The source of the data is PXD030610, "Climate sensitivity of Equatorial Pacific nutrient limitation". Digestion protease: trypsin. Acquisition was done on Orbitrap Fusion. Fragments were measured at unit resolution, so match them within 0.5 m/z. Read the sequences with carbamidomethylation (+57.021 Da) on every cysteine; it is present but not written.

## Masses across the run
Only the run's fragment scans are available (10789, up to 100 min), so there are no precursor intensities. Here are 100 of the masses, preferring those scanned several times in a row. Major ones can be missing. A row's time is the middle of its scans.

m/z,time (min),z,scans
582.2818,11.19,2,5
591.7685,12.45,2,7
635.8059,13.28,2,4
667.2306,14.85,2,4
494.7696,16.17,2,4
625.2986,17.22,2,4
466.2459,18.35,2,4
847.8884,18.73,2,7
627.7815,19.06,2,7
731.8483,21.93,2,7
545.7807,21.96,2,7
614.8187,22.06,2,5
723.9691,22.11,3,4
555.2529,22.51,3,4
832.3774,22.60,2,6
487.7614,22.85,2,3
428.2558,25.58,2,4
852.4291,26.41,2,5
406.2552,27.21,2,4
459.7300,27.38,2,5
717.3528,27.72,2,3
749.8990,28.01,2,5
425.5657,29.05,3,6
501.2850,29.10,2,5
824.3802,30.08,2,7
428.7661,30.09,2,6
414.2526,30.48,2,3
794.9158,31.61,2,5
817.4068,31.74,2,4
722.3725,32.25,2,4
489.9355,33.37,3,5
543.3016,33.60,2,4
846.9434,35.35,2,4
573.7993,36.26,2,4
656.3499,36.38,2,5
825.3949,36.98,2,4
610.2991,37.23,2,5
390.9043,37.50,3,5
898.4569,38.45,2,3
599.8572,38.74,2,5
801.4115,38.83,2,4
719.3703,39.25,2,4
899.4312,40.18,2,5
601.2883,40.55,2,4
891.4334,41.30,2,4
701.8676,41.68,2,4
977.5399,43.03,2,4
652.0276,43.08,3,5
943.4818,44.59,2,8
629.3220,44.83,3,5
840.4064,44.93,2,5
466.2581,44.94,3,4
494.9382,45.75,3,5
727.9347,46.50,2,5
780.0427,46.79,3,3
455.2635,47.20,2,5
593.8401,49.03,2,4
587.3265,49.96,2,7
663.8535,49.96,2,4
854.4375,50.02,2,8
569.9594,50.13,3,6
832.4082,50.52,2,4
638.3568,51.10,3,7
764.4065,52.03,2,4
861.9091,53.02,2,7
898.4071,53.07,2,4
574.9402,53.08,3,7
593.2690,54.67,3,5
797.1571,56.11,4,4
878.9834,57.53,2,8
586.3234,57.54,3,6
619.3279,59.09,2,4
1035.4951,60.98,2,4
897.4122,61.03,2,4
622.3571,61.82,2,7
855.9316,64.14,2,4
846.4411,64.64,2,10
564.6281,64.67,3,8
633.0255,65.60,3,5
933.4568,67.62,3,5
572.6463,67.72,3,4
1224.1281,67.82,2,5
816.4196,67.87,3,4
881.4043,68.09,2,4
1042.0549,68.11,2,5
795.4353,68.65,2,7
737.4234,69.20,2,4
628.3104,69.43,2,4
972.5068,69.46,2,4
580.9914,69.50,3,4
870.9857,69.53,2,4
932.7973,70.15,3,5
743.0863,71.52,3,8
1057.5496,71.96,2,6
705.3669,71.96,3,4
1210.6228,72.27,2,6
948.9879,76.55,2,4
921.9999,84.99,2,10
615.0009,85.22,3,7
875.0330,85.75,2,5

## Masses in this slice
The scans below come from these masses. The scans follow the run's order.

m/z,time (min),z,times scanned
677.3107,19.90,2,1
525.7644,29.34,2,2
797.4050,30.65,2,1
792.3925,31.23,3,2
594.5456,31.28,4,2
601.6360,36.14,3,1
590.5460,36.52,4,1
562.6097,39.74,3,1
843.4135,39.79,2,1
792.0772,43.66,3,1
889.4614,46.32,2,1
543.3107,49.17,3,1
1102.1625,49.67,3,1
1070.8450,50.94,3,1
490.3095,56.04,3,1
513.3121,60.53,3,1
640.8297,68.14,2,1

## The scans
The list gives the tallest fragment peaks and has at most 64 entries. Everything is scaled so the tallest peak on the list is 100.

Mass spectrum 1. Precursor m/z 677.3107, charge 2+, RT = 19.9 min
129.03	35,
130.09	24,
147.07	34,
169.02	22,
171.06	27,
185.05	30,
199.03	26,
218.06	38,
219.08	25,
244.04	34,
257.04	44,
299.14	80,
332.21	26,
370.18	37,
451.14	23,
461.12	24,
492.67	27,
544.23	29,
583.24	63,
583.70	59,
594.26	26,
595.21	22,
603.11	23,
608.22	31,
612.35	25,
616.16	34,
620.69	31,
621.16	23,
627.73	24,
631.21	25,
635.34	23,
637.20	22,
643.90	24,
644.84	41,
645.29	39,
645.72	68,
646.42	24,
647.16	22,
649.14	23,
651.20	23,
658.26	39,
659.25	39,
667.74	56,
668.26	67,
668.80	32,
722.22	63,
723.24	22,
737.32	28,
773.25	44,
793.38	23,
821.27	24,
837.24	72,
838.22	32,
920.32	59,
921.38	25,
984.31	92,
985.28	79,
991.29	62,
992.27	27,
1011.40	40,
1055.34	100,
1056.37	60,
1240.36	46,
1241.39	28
Best candidate: IGQAFDNM[+15.9949]ENAK
Probability: 99%
Annotated peaks: y9 1055.34, y8 984.31, b3 299.14, y7 837.24, precursor-H2O^2+ 668.26, y6 722.22, y9 isotope 1056.37, y11 1240.36, y2 218.06, b4 370.18, y1-H2O 129.03, y1 147.07, y7 isotope 838.22, y5 608.22, y11^2+ 620.69, y11 isotope 1241.39, y8^2+ 492.67, b2 171.06, y3 332.21, y4 461.12, y6 isotope 723.24

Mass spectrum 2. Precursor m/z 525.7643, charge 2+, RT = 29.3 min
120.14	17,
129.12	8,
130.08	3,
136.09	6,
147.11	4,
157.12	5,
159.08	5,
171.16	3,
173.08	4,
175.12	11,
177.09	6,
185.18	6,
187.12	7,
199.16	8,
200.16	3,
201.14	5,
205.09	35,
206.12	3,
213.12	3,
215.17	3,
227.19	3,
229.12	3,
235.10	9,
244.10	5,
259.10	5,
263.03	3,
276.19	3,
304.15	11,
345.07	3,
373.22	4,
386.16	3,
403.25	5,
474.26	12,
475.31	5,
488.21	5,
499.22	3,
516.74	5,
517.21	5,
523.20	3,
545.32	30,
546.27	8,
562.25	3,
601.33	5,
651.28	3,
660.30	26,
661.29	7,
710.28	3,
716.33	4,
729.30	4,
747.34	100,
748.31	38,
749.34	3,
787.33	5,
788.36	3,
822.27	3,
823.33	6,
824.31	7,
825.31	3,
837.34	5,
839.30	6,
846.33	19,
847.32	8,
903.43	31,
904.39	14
Best candidate: FGVSDAAVER
Probability: 99%
Annotated peaks: y7 747.34, y7 isotope 748.31, b2 205.09, y9 903.43, y5 545.32, y6 660.30, y8 846.33, y9 isotope 904.39, y4 474.26, y1 175.12, y2 or b3 304.15, y5 isotope 546.27, y8 isotope 847.32, b2-H2O 187.12, y6 isotope 661.29, a2 177.09, y3 403.25, b5-H2O 488.21, y1-H2O 157.12, y4 isotope 475.31, b4-H2O 373.22, a3 276.19, y3-NH3 386.16

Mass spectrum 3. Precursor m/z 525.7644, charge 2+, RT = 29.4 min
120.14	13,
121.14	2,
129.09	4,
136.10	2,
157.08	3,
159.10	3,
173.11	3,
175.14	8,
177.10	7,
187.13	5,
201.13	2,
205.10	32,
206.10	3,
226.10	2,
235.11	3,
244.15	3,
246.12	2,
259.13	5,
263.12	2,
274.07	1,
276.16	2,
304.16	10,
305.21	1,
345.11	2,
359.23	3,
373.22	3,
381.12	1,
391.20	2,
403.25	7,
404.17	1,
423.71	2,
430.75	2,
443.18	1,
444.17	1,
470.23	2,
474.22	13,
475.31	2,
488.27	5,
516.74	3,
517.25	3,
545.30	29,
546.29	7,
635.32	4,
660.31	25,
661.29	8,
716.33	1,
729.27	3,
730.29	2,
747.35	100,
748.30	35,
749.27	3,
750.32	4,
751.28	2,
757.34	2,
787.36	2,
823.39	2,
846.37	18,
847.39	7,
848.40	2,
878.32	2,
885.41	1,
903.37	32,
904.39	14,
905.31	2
The same precursor as scan 2 and at about the same time. The peaks in common include scan 2's y1, y3, y4, y5, y6, y7, y8 and y9.
Best candidate: FGVSDAAVER
Probability: 99%
Annotated peaks: y7 747.35, y7 isotope 748.30, b2 205.10, y9 903.37, y5 545.30, y6 660.31, y8 846.37, y9 isotope 904.39, y4 474.22, y2 or b3 304.16, y1 175.14, y6 isotope 661.29, y8 isotope 847.39, y5 isotope 546.29, y3 403.25, a2 177.10, b2-H2O 187.13, b5-H2O 488.27, y1-H2O 157.08, b4-H2O 373.22, precursor-H2O^2+ 516.74, y4 isotope 475.31, b4 391.20, y3 isotope 404.17

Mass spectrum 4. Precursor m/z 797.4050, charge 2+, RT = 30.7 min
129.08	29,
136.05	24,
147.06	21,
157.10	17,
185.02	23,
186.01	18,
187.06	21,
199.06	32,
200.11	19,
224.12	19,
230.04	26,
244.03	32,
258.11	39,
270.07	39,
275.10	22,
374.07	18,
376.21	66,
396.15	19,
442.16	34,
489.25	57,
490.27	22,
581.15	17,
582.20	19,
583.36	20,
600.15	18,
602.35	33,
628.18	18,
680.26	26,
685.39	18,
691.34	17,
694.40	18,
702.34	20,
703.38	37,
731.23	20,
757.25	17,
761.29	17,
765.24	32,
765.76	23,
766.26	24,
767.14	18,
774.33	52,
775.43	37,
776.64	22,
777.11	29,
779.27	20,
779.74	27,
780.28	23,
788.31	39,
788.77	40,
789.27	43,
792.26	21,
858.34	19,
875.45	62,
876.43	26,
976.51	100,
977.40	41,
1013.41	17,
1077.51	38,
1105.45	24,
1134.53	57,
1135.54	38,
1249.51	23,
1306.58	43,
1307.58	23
Best candidate: ESAGDGTTTATILTQK
Probability: 99%
Annotated peaks: y9 976.51, y3 376.21, y8 875.45, y11 1134.53, y4 489.25, y7 774.33, y13 1306.58, y9 isotope 977.40, precursor-H2O^2+ 788.77, b3-H2O 270.07, y2-NH3 258.11, y11 isotope 1135.54, y10 1077.51, y6 703.38, b5-H2O 442.16, y5 602.35, b2-H2O 199.06, y1-H2O 129.08, y8 isotope 876.43, b12 1105.45, y12 1249.51, y13 isotope 1307.58, y2 275.10, y4 isotope 490.27, a9 792.26, y1 147.06, b7-H2O 600.15, y6-H2O 685.39

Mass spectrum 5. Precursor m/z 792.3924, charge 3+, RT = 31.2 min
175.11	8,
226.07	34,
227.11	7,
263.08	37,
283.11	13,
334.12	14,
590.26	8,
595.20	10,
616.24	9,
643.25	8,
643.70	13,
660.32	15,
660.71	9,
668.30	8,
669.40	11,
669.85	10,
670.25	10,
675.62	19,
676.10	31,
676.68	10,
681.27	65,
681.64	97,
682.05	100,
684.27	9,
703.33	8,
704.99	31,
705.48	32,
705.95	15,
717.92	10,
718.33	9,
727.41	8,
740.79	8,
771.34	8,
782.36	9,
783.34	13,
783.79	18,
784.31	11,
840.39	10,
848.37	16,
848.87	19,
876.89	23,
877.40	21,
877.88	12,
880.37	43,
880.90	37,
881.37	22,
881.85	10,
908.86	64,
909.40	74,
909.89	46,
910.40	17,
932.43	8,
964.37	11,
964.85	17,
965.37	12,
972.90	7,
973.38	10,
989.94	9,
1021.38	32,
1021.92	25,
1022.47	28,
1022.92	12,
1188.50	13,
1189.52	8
Best candidate: FDAPQGPVEVM[+15.9949]PNHHLSQTVR
Probability: 99%
Annotated peaks: y18^3+ 681.64, y16^2+ 909.40, y15^2+ 880.37, b2 263.08, y18^2+ 1021.38, y19^3+ 705.48, b3 334.12, y10 1188.50, y12^2+ 717.92, y17^2+ 973.38, y10^2+ 595.20, y7 840.39, y13^2+ 782.36, b6 616.24, y6 703.33, y10 isotope 1189.52, y1 175.11, y11^2+ 668.30, y5 590.26

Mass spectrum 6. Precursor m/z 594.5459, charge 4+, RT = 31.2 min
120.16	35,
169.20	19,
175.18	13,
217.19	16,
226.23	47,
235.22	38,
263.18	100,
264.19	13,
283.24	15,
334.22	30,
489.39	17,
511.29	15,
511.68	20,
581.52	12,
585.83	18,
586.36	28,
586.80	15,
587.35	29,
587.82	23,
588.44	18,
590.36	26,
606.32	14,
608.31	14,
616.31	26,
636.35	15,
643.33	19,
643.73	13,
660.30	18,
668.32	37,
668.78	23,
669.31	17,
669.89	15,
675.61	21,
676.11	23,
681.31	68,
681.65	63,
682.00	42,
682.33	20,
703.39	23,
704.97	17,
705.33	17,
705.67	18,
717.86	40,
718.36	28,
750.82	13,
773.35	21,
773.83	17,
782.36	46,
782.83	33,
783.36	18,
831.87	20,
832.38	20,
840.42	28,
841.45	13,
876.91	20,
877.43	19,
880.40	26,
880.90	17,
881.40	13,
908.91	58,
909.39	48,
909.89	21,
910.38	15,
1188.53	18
Same neutral mass as scan 5, in a different charge state and at about the same time. Shared peaks include that scan's y10, y11^2+, y12^2+, y13^2+, y15^2+, y16^2+, y18^3+ and y19^3+.
Best candidate: FDAPQGPVEVM[+15.9949]PNHHLSQTVR
Probability: 99%
Annotated peaks: b2 263.18, y18^3+ 681.31, y16^2+ 908.91, y13^2+ 782.36, y12^2+ 717.86, a2 235.22, y11^2+ 668.32, imm F 120.16, b3 334.22, y7 840.42, y5 590.36, y15^2+ 880.40, b6 616.31, y6 703.39, y14^2+ 831.87, y10 1188.53, y19^3+ 705.33, y8^2+ 489.39, y7 isotope 841.45, y1 175.18

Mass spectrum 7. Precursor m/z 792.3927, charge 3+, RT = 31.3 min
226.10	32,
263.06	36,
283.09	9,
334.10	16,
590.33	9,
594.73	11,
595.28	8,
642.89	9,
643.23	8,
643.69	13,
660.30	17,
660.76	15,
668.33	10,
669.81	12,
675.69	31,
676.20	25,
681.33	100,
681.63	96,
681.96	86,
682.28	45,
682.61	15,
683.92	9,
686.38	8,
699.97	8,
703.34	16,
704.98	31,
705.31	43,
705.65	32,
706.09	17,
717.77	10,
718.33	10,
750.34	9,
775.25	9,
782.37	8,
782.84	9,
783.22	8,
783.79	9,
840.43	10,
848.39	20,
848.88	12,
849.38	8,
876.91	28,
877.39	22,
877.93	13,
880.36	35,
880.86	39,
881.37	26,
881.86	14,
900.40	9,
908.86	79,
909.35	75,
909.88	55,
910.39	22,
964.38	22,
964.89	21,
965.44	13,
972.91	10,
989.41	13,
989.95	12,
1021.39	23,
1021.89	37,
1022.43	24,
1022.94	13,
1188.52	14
Same precursor as scan 5 and at about the same time. Recurring here: scan 5's y10^2+, y11^2+, y12^2+, y13^2+, y15^2+, y17^2+, y18^3+ and y19^3+.
Best candidate: FDAPQGPVEVM[+15.9949]PNHHLSQTVR
Probability: 99%
Annotated peaks: y18^3+ 681.33, y16^2+ 908.86, y19^3+ 705.31, y15^2+ 880.86, y18^2+ 1021.89, b2 263.06, y6 703.34, b3 334.10, y10 1188.52, y12^2+ 717.77, y17^2+ 972.91, y11^2+ 668.33, y7 840.43, y5 590.33, b12^2+ 642.89, y13^2+ 782.84, b13^2+ 699.97, y10^2+ 595.28, y6-NH3 686.38

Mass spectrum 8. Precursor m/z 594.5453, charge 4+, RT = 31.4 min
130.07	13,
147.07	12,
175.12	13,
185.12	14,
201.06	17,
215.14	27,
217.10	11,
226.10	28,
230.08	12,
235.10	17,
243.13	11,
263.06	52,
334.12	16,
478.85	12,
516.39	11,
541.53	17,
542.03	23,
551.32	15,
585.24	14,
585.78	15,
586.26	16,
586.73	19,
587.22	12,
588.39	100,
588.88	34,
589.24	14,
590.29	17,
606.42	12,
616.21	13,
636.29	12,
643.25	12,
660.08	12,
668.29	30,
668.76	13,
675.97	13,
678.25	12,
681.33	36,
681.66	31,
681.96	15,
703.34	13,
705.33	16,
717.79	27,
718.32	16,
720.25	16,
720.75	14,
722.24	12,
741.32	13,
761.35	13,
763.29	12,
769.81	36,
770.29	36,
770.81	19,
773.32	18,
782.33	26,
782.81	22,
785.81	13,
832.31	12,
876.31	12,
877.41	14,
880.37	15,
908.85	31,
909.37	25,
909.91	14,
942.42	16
The same precursor as scan 6 and at about the same time. The peaks in common include scan 6's y6, y11^2+, y12^2+, y13^2+, y14^2+, y15^2+, y16^2+ and y18^3+.
Best candidate: FDAPQGPVEVM[+15.9949]PNHHLSQTVR
Probability: 98%
Annotated peaks: b2 263.06, y18^3+ 681.33, y16^2+ 908.85, y11^2+ 668.29, y12^2+ 717.79, y13^2+ 782.33, y5 590.29, a2 235.10, b3 334.12, y15^2+ 880.37, y6 703.34, b6 616.21, y1 175.12, y14^2+ 832.31

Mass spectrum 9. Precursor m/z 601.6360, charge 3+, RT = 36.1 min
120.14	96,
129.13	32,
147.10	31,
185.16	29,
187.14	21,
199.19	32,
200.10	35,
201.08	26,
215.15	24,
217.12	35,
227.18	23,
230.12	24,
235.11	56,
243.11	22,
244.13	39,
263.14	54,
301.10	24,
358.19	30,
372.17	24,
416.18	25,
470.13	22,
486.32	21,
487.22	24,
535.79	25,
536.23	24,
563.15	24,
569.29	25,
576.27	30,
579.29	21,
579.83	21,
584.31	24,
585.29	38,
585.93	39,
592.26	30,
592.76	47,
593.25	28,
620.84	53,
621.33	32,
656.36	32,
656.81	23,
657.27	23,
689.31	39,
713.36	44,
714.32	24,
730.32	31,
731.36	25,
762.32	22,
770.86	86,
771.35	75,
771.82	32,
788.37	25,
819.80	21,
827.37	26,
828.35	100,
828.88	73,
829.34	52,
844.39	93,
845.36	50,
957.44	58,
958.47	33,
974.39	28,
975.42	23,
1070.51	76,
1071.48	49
Best candidate: FDDNAAVLINEDKNPK
Probability: 99%
Annotated peaks: y15^2+ 828.35, imm F 120.14, y7 844.39, y14^2+ 770.86, y9 1070.51, y8 957.44, a2 235.11, b2 263.14, y11^2+ 620.84, y7 isotope 845.36, y9 isotope 1071.48, b11-H2O^2+ 592.76, y13^2+ 713.36, y2 244.13, y10^2+ 585.29, y8 isotope 958.47, y1-H2O 129.13, y12^2+ 656.36, y1 147.10, y6 730.32, y3 358.19, y10-H2O^2+ 576.27, y7-NH3 827.37, y9^2+ 535.79, y5-NH3 584.31, y5^2+ 301.10, b5 563.15, y2-NH3 227.18, y4 486.32

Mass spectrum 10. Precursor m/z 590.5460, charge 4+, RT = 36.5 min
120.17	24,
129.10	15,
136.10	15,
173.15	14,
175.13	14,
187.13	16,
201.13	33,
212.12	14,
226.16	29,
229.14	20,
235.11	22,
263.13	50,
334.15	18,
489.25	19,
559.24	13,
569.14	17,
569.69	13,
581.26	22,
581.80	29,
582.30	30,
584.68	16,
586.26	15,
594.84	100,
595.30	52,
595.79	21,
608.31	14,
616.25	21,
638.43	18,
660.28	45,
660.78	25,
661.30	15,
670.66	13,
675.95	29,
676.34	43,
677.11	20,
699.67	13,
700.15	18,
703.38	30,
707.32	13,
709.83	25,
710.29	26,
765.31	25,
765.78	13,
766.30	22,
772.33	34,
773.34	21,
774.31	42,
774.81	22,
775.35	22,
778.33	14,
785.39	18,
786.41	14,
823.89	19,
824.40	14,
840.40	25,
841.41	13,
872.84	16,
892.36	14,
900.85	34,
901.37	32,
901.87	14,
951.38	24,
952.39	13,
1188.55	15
Compared with scan 8, this peptide measures about 16.00 Da lighter. Shared peaks include that scan's b2, b3, b6, y1 and y6. Moved by the same mass, divided by the ion's charge: that scan's y11^2+ to 660.28, y13^2+ to 774.31, y14^2+ to 823.89, y15^2+ to 872.84, y16^2+ to 900.85.
Best candidate: FDAPQGPVEVMPNHHLSQTVR
Probability: 99%
Annotated peaks: y10^2+ 594.84, b2 263.13, y11^2+ 660.28, y18^3+ 676.34, y13^2+ 774.31, y16^2+ 900.85, y6 703.38, y12^2+ 710.29, y7 840.40, a2 235.11, b6 616.25, y8^2+ 489.25, y14^2+ 823.89, b3 334.15, y15^2+ 872.84, y10 1188.55, y1 175.13, b5 559.24, y7 isotope 841.41

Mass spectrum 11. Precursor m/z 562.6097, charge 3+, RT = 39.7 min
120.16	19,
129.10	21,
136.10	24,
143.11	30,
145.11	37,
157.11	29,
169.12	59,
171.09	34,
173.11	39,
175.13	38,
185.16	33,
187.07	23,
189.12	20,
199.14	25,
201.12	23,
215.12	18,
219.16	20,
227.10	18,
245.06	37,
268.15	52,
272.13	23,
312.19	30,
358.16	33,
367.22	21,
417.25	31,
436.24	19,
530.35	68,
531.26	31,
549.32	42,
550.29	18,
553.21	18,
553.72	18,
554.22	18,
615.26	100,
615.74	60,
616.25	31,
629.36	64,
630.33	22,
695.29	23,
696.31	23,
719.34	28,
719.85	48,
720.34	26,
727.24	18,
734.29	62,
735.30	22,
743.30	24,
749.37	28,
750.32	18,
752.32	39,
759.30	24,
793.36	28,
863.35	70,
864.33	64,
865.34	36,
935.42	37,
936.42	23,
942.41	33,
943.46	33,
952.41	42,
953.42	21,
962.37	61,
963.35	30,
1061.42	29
Best candidate: EDIVPAVVEGDSYHR
Probability: 99%
Annotated peaks: y11^2+ 615.26, y7 863.35, y6 734.29, y8 962.37, b9 952.41, y1 175.13, b2 245.06, b3 358.16, y2 312.19, y8 isotope 963.35, y1-H2O 157.11, y9 1061.42, imm Y 136.10, y6 isotope 735.30, b9 isotope 953.42, b2-H2O 227.10, b11-H2O^2+ 553.72

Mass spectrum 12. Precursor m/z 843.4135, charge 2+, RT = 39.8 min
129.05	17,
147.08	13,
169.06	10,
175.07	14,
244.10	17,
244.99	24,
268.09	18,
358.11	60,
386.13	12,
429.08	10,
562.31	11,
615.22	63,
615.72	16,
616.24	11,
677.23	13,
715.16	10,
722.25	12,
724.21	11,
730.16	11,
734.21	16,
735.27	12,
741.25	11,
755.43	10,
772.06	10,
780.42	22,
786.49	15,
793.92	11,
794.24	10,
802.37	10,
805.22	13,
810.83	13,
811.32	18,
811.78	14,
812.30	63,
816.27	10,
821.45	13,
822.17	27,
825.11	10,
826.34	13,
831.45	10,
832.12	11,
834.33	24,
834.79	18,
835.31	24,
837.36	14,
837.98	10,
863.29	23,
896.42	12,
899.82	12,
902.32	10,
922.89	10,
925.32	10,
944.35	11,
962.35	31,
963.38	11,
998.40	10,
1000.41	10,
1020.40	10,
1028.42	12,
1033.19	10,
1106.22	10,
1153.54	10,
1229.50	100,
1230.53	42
Same neutral mass as scan 11, in a different charge state and at about the same time. Recurring here: scan 11's b2, b3, y1, y6, y7, y8 and y11^2+.
Best candidate: EDIVPAVVEGDSYHR
Probability: 99%
Annotated peaks: y11 1229.50, y11^2+ 615.22, b3 358.11, y11 isotope 1230.53, y8 962.35, b2 244.99, precursor-H2O^2+ 834.33, y7 863.29, y6 734.21, y1 175.07, y5 677.23, y4 562.31, y8 isotope 963.38, b7 724.21, y8-H2O 944.35, a4 429.08

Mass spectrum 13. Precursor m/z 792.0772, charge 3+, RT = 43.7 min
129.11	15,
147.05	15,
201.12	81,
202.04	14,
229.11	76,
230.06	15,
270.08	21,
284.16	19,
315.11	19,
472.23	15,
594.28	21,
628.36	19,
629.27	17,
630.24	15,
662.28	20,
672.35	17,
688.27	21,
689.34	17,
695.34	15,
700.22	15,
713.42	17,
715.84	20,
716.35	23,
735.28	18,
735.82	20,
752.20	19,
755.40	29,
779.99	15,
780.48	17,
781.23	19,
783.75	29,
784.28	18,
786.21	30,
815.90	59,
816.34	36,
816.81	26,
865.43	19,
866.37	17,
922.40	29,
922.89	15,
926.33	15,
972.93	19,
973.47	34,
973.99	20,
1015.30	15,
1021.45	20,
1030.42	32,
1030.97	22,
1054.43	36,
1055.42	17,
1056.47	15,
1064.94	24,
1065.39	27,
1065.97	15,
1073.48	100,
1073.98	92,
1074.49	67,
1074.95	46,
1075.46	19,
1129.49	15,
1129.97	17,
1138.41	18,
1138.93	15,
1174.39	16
Best candidate: VESNTNVTVSGIDKEIVGNEAAK
Probability: 99%
Annotated peaks: y21^2+ 1073.48, a2 201.12, b2 229.11, y16^2+ 815.90, y19^2+ 973.47, y20^2+ 1030.42, precursor-H2O^3+ 786.21, y7 688.27, y14^2+ 715.84, y17^2+ 865.43, y22^2+ 1138.41, y13^2+ 672.35, y1-H2O 129.11, y1 147.05, y18^2+ 922.89

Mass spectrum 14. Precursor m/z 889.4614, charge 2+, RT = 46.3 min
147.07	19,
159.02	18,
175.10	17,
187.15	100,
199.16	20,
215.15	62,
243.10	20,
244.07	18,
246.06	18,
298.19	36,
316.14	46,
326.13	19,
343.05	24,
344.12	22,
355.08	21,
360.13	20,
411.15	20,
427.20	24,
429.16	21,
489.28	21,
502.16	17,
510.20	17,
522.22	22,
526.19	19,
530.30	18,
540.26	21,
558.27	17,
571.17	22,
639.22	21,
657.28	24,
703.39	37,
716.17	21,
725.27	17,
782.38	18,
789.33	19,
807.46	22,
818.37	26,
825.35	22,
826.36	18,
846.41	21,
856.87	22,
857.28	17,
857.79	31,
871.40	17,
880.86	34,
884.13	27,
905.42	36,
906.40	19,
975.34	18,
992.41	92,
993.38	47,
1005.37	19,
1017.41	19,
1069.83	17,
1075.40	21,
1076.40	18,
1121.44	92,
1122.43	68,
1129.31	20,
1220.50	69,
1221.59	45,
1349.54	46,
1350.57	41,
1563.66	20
Best candidate: TITLEVESSDTIDNLK
Probability: 99%
Annotated peaks: a2 187.15, y9 992.41, y10 1121.44, y11 1220.50, y10 isotope 1122.43, b2 215.15, y9 isotope 993.38, y12 1349.54, b3 316.14, y11 isotope 1221.59, y12 isotope 1350.57, y6 703.39, b3-H2O 298.19, y8 905.42, precursor-H2O^2+ 880.86, y7 818.37, b6 657.28, b4 429.16, y4 489.28, b6-H2O 639.22, b10 1075.40, b5-H2O 540.26, y2-NH3 243.10, b4-H2O 411.15, y14 1563.66, y1 147.07, y8 isotope 906.40, y14^2+ 782.38, a5 530.30, b10 isotope 1076.40, b5 558.27

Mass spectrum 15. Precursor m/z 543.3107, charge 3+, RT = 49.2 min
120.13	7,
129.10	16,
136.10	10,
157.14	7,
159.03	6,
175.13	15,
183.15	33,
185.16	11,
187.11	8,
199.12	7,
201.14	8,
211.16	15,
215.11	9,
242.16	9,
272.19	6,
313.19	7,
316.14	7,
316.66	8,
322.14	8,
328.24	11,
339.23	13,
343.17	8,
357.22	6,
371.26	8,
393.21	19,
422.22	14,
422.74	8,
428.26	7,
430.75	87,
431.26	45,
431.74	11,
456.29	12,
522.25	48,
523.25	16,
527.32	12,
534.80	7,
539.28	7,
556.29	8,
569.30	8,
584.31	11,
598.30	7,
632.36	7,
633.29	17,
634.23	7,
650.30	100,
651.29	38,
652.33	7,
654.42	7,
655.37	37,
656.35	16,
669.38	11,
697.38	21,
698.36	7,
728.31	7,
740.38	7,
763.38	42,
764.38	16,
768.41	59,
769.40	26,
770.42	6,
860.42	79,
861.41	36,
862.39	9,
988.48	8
Best candidate: LKDVIAGAPLQEAFR
Probability: 99%
Annotated peaks: y5 650.30, y7^2+ 430.75, y7 860.42, b8 768.41, y4 522.25, y6 763.38, y5 isotope 651.29, y7 isotope 861.41, b8 isotope 769.40, b7 697.38, y3 393.21, y5-NH3 633.29, y4 isotope 523.25, y6 isotope 764.38, y1 175.13, y7-NH3^2+ or y7-H2O^2+ 422.22, b3-H2O 339.23, b4 456.29, b2 242.16, y2 322.14, b5 569.30, y9 988.48, b7 isotope 698.36, y1-H2O 157.14, imm F 120.13, a4 428.26, y5-H2O 632.36, y5-NH3 isotope 634.23, b3 357.22

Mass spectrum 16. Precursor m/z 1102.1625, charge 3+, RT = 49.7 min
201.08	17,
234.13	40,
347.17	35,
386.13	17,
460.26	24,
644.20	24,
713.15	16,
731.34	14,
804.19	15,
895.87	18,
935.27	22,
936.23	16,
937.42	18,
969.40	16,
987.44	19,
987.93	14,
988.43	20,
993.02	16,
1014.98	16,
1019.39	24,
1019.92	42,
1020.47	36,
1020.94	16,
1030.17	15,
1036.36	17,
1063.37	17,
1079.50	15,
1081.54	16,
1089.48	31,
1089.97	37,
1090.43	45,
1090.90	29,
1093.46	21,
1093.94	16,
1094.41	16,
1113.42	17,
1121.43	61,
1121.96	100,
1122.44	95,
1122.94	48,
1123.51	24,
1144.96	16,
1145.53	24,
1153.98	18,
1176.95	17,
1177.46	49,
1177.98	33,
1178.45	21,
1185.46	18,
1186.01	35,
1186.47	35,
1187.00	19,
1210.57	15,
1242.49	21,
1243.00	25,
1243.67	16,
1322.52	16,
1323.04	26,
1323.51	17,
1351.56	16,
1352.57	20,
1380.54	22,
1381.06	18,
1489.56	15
Best candidate: EAEGCDCLQGFTM[+15.9949]THSLGGGTGSGM[+15.9949]GTLLISK
Probability: 98%
Annotated peaks: y23^2+ 1121.96, y21^2+ 1019.92, y2 234.13, y3 347.17, b6-H2O 644.20, y4 460.26, b8 935.27, y25^2+ 1242.49, y22^2+ 1093.46, b23^2+ or y24^2+ 1185.46, y19^2+ 895.87, b2 201.08, b21^2+ 1113.42, b9 1063.37, y26^2+ 1322.52, y20^2+ 969.40, y15 1351.56, b8 isotope 936.23, y11 1079.50, b7-H2O 804.19, y7 731.34

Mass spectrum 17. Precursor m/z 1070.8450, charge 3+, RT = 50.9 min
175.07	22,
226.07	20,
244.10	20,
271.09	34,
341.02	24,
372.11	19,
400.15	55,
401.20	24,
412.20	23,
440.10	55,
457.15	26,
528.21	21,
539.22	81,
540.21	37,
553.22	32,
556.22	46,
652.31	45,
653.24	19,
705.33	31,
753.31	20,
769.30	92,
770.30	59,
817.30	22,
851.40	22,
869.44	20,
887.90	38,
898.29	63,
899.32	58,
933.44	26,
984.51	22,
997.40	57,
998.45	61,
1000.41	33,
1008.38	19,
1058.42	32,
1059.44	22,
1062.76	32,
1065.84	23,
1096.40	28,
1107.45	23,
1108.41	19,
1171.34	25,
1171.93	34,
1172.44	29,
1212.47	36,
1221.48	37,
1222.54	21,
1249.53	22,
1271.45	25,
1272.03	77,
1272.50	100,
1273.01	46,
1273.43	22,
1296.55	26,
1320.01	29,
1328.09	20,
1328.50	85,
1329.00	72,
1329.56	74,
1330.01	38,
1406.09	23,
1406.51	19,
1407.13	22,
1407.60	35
Best candidate: VGNEGVITVEENKGLETETDVVEGM[+15.9949]QFDR
Probability: 99%
Annotated peaks: y6 769.30, y23^2+ 1328.50, b6-NH3 539.22, y22^2+ 1272.03, y7 898.29, b10 998.45, y6 isotope 770.30, y8 997.40, b5-NH3 440.10, b4 400.15, b6 556.22, b7-NH3 652.31, b6-NH3 isotope 540.21, b23^2+ or y21^2+ 1221.48, b3 271.09, y20^2+ 1171.93, b19^2+ 1000.41, b20^2+ 1058.42, y9 1096.40, b5 457.15, b21^2+ or y19^2+ 1107.45, y25^2+ 1406.09, b9-H2O 851.40, y1 175.07, a6 528.21, b8-NH3 753.31, b9 869.44, a4 372.11, b7-NH3 isotope 653.24

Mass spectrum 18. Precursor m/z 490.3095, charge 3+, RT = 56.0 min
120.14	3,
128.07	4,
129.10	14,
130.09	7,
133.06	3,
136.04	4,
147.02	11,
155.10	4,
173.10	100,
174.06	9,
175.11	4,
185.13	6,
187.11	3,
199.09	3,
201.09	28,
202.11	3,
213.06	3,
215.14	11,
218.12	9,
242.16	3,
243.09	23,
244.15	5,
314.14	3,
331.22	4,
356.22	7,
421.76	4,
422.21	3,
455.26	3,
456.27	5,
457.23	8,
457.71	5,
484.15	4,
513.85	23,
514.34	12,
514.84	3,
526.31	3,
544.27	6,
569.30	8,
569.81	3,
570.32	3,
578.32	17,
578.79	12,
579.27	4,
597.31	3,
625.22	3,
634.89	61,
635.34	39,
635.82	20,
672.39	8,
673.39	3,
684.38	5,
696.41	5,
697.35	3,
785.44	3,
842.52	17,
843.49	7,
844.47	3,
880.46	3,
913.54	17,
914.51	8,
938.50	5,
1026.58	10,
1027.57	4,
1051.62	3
Best candidate: TVLELAGIKNVLAK
Probability: 99%
Annotated peaks: a2 173.10, y12^2+ 634.89, b2 201.09, y10^2+ 513.85, y8 842.52, y9 913.54, y11^2+ 578.32, y1-H2O 129.10, y1 147.02, y10 1026.58, y2 218.12, y9^2+ 457.23, y6 672.39, y9 isotope 914.51, y8 isotope 843.49, y5 544.27, y3 331.22, y10 isotope 1027.57, y8^2+ 421.76, y6 isotope 673.39, y5-H2O 526.31, y7 785.44

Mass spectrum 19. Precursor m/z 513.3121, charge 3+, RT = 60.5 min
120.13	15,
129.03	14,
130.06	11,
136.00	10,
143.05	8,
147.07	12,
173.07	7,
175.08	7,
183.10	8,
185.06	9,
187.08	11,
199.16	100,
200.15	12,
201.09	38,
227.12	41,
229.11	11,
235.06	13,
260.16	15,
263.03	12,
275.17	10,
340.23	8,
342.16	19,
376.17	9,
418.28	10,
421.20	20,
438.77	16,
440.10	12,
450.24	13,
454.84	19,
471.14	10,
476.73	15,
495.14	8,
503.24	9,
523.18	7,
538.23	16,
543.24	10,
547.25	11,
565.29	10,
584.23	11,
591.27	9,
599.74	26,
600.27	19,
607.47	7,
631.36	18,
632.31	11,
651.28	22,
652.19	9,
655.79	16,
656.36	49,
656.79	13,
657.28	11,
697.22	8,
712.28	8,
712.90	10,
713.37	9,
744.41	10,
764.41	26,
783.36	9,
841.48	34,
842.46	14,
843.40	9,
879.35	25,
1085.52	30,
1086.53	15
Best candidate: LLLLDEPLGALDKK
Probability: 99%
Annotated peaks: a2 199.16, y12^2+ 656.36, b2 227.12, y8 841.48, y10 1085.52, y11^2+ 599.74, y8^2+ 421.20, y6 631.36, y10 isotope 1086.53, y8 isotope 842.46, y1-H2O 129.03, y1 147.07, y7 744.41, y10^2+ 543.24, y2 275.17, y13^2+ 712.90, y4 503.24, b3 340.23, b6 697.22

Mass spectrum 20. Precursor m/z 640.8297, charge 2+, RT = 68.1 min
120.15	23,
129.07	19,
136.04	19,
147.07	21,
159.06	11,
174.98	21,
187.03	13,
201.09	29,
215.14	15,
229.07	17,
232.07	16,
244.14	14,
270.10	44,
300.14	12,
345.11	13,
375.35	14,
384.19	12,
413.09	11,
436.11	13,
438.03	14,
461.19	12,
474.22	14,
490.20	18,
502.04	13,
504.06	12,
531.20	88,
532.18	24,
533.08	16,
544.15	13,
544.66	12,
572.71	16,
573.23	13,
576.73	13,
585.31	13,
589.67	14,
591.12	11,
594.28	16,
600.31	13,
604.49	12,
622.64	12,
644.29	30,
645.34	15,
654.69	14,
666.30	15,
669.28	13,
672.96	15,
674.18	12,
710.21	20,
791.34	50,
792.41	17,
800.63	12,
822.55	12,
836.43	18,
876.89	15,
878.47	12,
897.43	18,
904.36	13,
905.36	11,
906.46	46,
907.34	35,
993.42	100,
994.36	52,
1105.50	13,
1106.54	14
Best candidate: SSLSDFLGEIGR
Probability: 99%
Annotated peaks: y9 993.42, y5 531.20, y9 isotope 994.36, y7 791.34, y8 906.46, b3-H2O 270.10, y6 644.29, y5 isotope 532.18, imm F 120.15, b2 or y1 174.98, a2 147.07, b5 490.20, y7 isotope 792.41, y2 232.07, y6 isotope 645.34, y10 1106.54, y4 474.22, y3 345.11

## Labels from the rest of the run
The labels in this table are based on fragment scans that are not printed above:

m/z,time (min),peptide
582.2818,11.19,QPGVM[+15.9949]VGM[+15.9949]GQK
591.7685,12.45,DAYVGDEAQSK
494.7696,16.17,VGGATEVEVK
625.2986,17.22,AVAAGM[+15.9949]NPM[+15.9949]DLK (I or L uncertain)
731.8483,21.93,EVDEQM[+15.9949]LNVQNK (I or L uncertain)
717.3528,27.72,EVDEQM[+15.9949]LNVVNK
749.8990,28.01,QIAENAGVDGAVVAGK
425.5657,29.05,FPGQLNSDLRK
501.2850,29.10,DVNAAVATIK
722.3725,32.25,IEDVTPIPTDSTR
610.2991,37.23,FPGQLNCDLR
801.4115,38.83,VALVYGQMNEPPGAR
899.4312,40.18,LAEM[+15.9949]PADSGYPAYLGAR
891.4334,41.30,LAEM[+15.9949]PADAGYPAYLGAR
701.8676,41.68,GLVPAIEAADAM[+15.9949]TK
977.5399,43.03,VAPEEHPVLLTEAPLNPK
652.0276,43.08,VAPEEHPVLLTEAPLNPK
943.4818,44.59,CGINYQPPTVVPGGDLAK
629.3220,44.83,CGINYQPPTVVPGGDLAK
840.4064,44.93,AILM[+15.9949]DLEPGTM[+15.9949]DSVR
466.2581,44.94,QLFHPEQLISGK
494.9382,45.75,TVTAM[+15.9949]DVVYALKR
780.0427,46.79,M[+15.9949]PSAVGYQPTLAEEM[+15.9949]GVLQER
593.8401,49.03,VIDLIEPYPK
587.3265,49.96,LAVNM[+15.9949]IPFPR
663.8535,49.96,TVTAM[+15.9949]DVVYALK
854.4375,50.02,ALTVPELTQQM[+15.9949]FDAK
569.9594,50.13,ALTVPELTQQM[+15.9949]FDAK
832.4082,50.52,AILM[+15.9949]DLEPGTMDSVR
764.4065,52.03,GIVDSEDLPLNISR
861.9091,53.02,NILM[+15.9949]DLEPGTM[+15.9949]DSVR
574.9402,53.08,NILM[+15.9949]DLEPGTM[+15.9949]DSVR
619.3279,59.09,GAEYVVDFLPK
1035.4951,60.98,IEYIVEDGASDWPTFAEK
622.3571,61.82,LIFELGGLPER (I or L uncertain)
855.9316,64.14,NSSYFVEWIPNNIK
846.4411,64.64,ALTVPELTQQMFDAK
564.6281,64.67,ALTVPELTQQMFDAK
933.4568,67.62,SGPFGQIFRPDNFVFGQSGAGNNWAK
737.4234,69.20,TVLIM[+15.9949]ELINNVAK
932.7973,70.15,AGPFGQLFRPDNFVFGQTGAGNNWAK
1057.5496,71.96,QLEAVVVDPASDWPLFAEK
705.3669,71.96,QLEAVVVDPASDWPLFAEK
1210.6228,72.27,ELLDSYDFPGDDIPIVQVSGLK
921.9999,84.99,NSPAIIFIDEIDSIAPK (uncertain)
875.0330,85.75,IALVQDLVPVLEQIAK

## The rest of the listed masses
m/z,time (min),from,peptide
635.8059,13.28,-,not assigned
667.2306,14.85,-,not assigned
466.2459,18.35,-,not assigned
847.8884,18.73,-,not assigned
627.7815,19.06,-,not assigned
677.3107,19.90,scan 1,IGQAFDNM[+15.9949]ENAK
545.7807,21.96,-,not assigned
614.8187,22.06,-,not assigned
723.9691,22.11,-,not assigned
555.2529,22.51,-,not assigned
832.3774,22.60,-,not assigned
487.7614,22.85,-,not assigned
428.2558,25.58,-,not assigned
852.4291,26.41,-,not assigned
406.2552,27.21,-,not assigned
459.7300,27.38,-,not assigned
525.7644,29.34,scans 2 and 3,FGVSDAAVER
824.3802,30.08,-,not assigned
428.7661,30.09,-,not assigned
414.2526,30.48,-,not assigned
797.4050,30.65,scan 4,ESAGDGTTTATILTQK
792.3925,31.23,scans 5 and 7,FDAPQGPVEVM[+15.9949]PNHHLSQTVR
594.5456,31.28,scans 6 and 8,FDAPQGPVEVM[+15.9949]PNHHLSQTVR
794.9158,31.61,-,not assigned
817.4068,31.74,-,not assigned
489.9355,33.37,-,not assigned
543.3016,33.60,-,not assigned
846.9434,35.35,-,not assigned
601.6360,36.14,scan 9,FDDNAAVLINEDKNPK
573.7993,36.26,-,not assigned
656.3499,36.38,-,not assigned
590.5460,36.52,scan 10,FDAPQGPVEVMPNHHLSQTVR
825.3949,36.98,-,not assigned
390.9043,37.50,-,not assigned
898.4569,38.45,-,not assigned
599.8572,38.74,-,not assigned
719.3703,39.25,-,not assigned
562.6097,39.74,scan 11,EDIVPAVVEGDSYHR
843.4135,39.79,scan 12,EDIVPAVVEGDSYHR
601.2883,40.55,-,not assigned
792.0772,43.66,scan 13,VESNTNVTVSGIDKEIVGNEAAK
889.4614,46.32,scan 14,TITLEVESSDTIDNLK
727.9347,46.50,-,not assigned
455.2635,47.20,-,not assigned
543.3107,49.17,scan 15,LKDVIAGAPLQEAFR
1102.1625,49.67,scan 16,EAEGCDCLQGFTM[+15.9949]THSLGGGTGSGM[+15.9949]GTLLISK
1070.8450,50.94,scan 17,VGNEGVITVEENKGLETETDVVEGM[+15.9949]QFDR
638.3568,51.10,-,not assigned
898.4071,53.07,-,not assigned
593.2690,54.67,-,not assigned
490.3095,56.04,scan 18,TVLELAGIKNVLAK
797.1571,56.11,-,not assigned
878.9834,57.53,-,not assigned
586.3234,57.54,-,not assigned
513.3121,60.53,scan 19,LLLLDEPLGALDKK
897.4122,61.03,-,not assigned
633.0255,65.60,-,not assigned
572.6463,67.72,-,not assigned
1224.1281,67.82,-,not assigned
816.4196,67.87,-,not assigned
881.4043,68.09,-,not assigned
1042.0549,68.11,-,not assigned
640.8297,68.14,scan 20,SSLSDFLGEIGR
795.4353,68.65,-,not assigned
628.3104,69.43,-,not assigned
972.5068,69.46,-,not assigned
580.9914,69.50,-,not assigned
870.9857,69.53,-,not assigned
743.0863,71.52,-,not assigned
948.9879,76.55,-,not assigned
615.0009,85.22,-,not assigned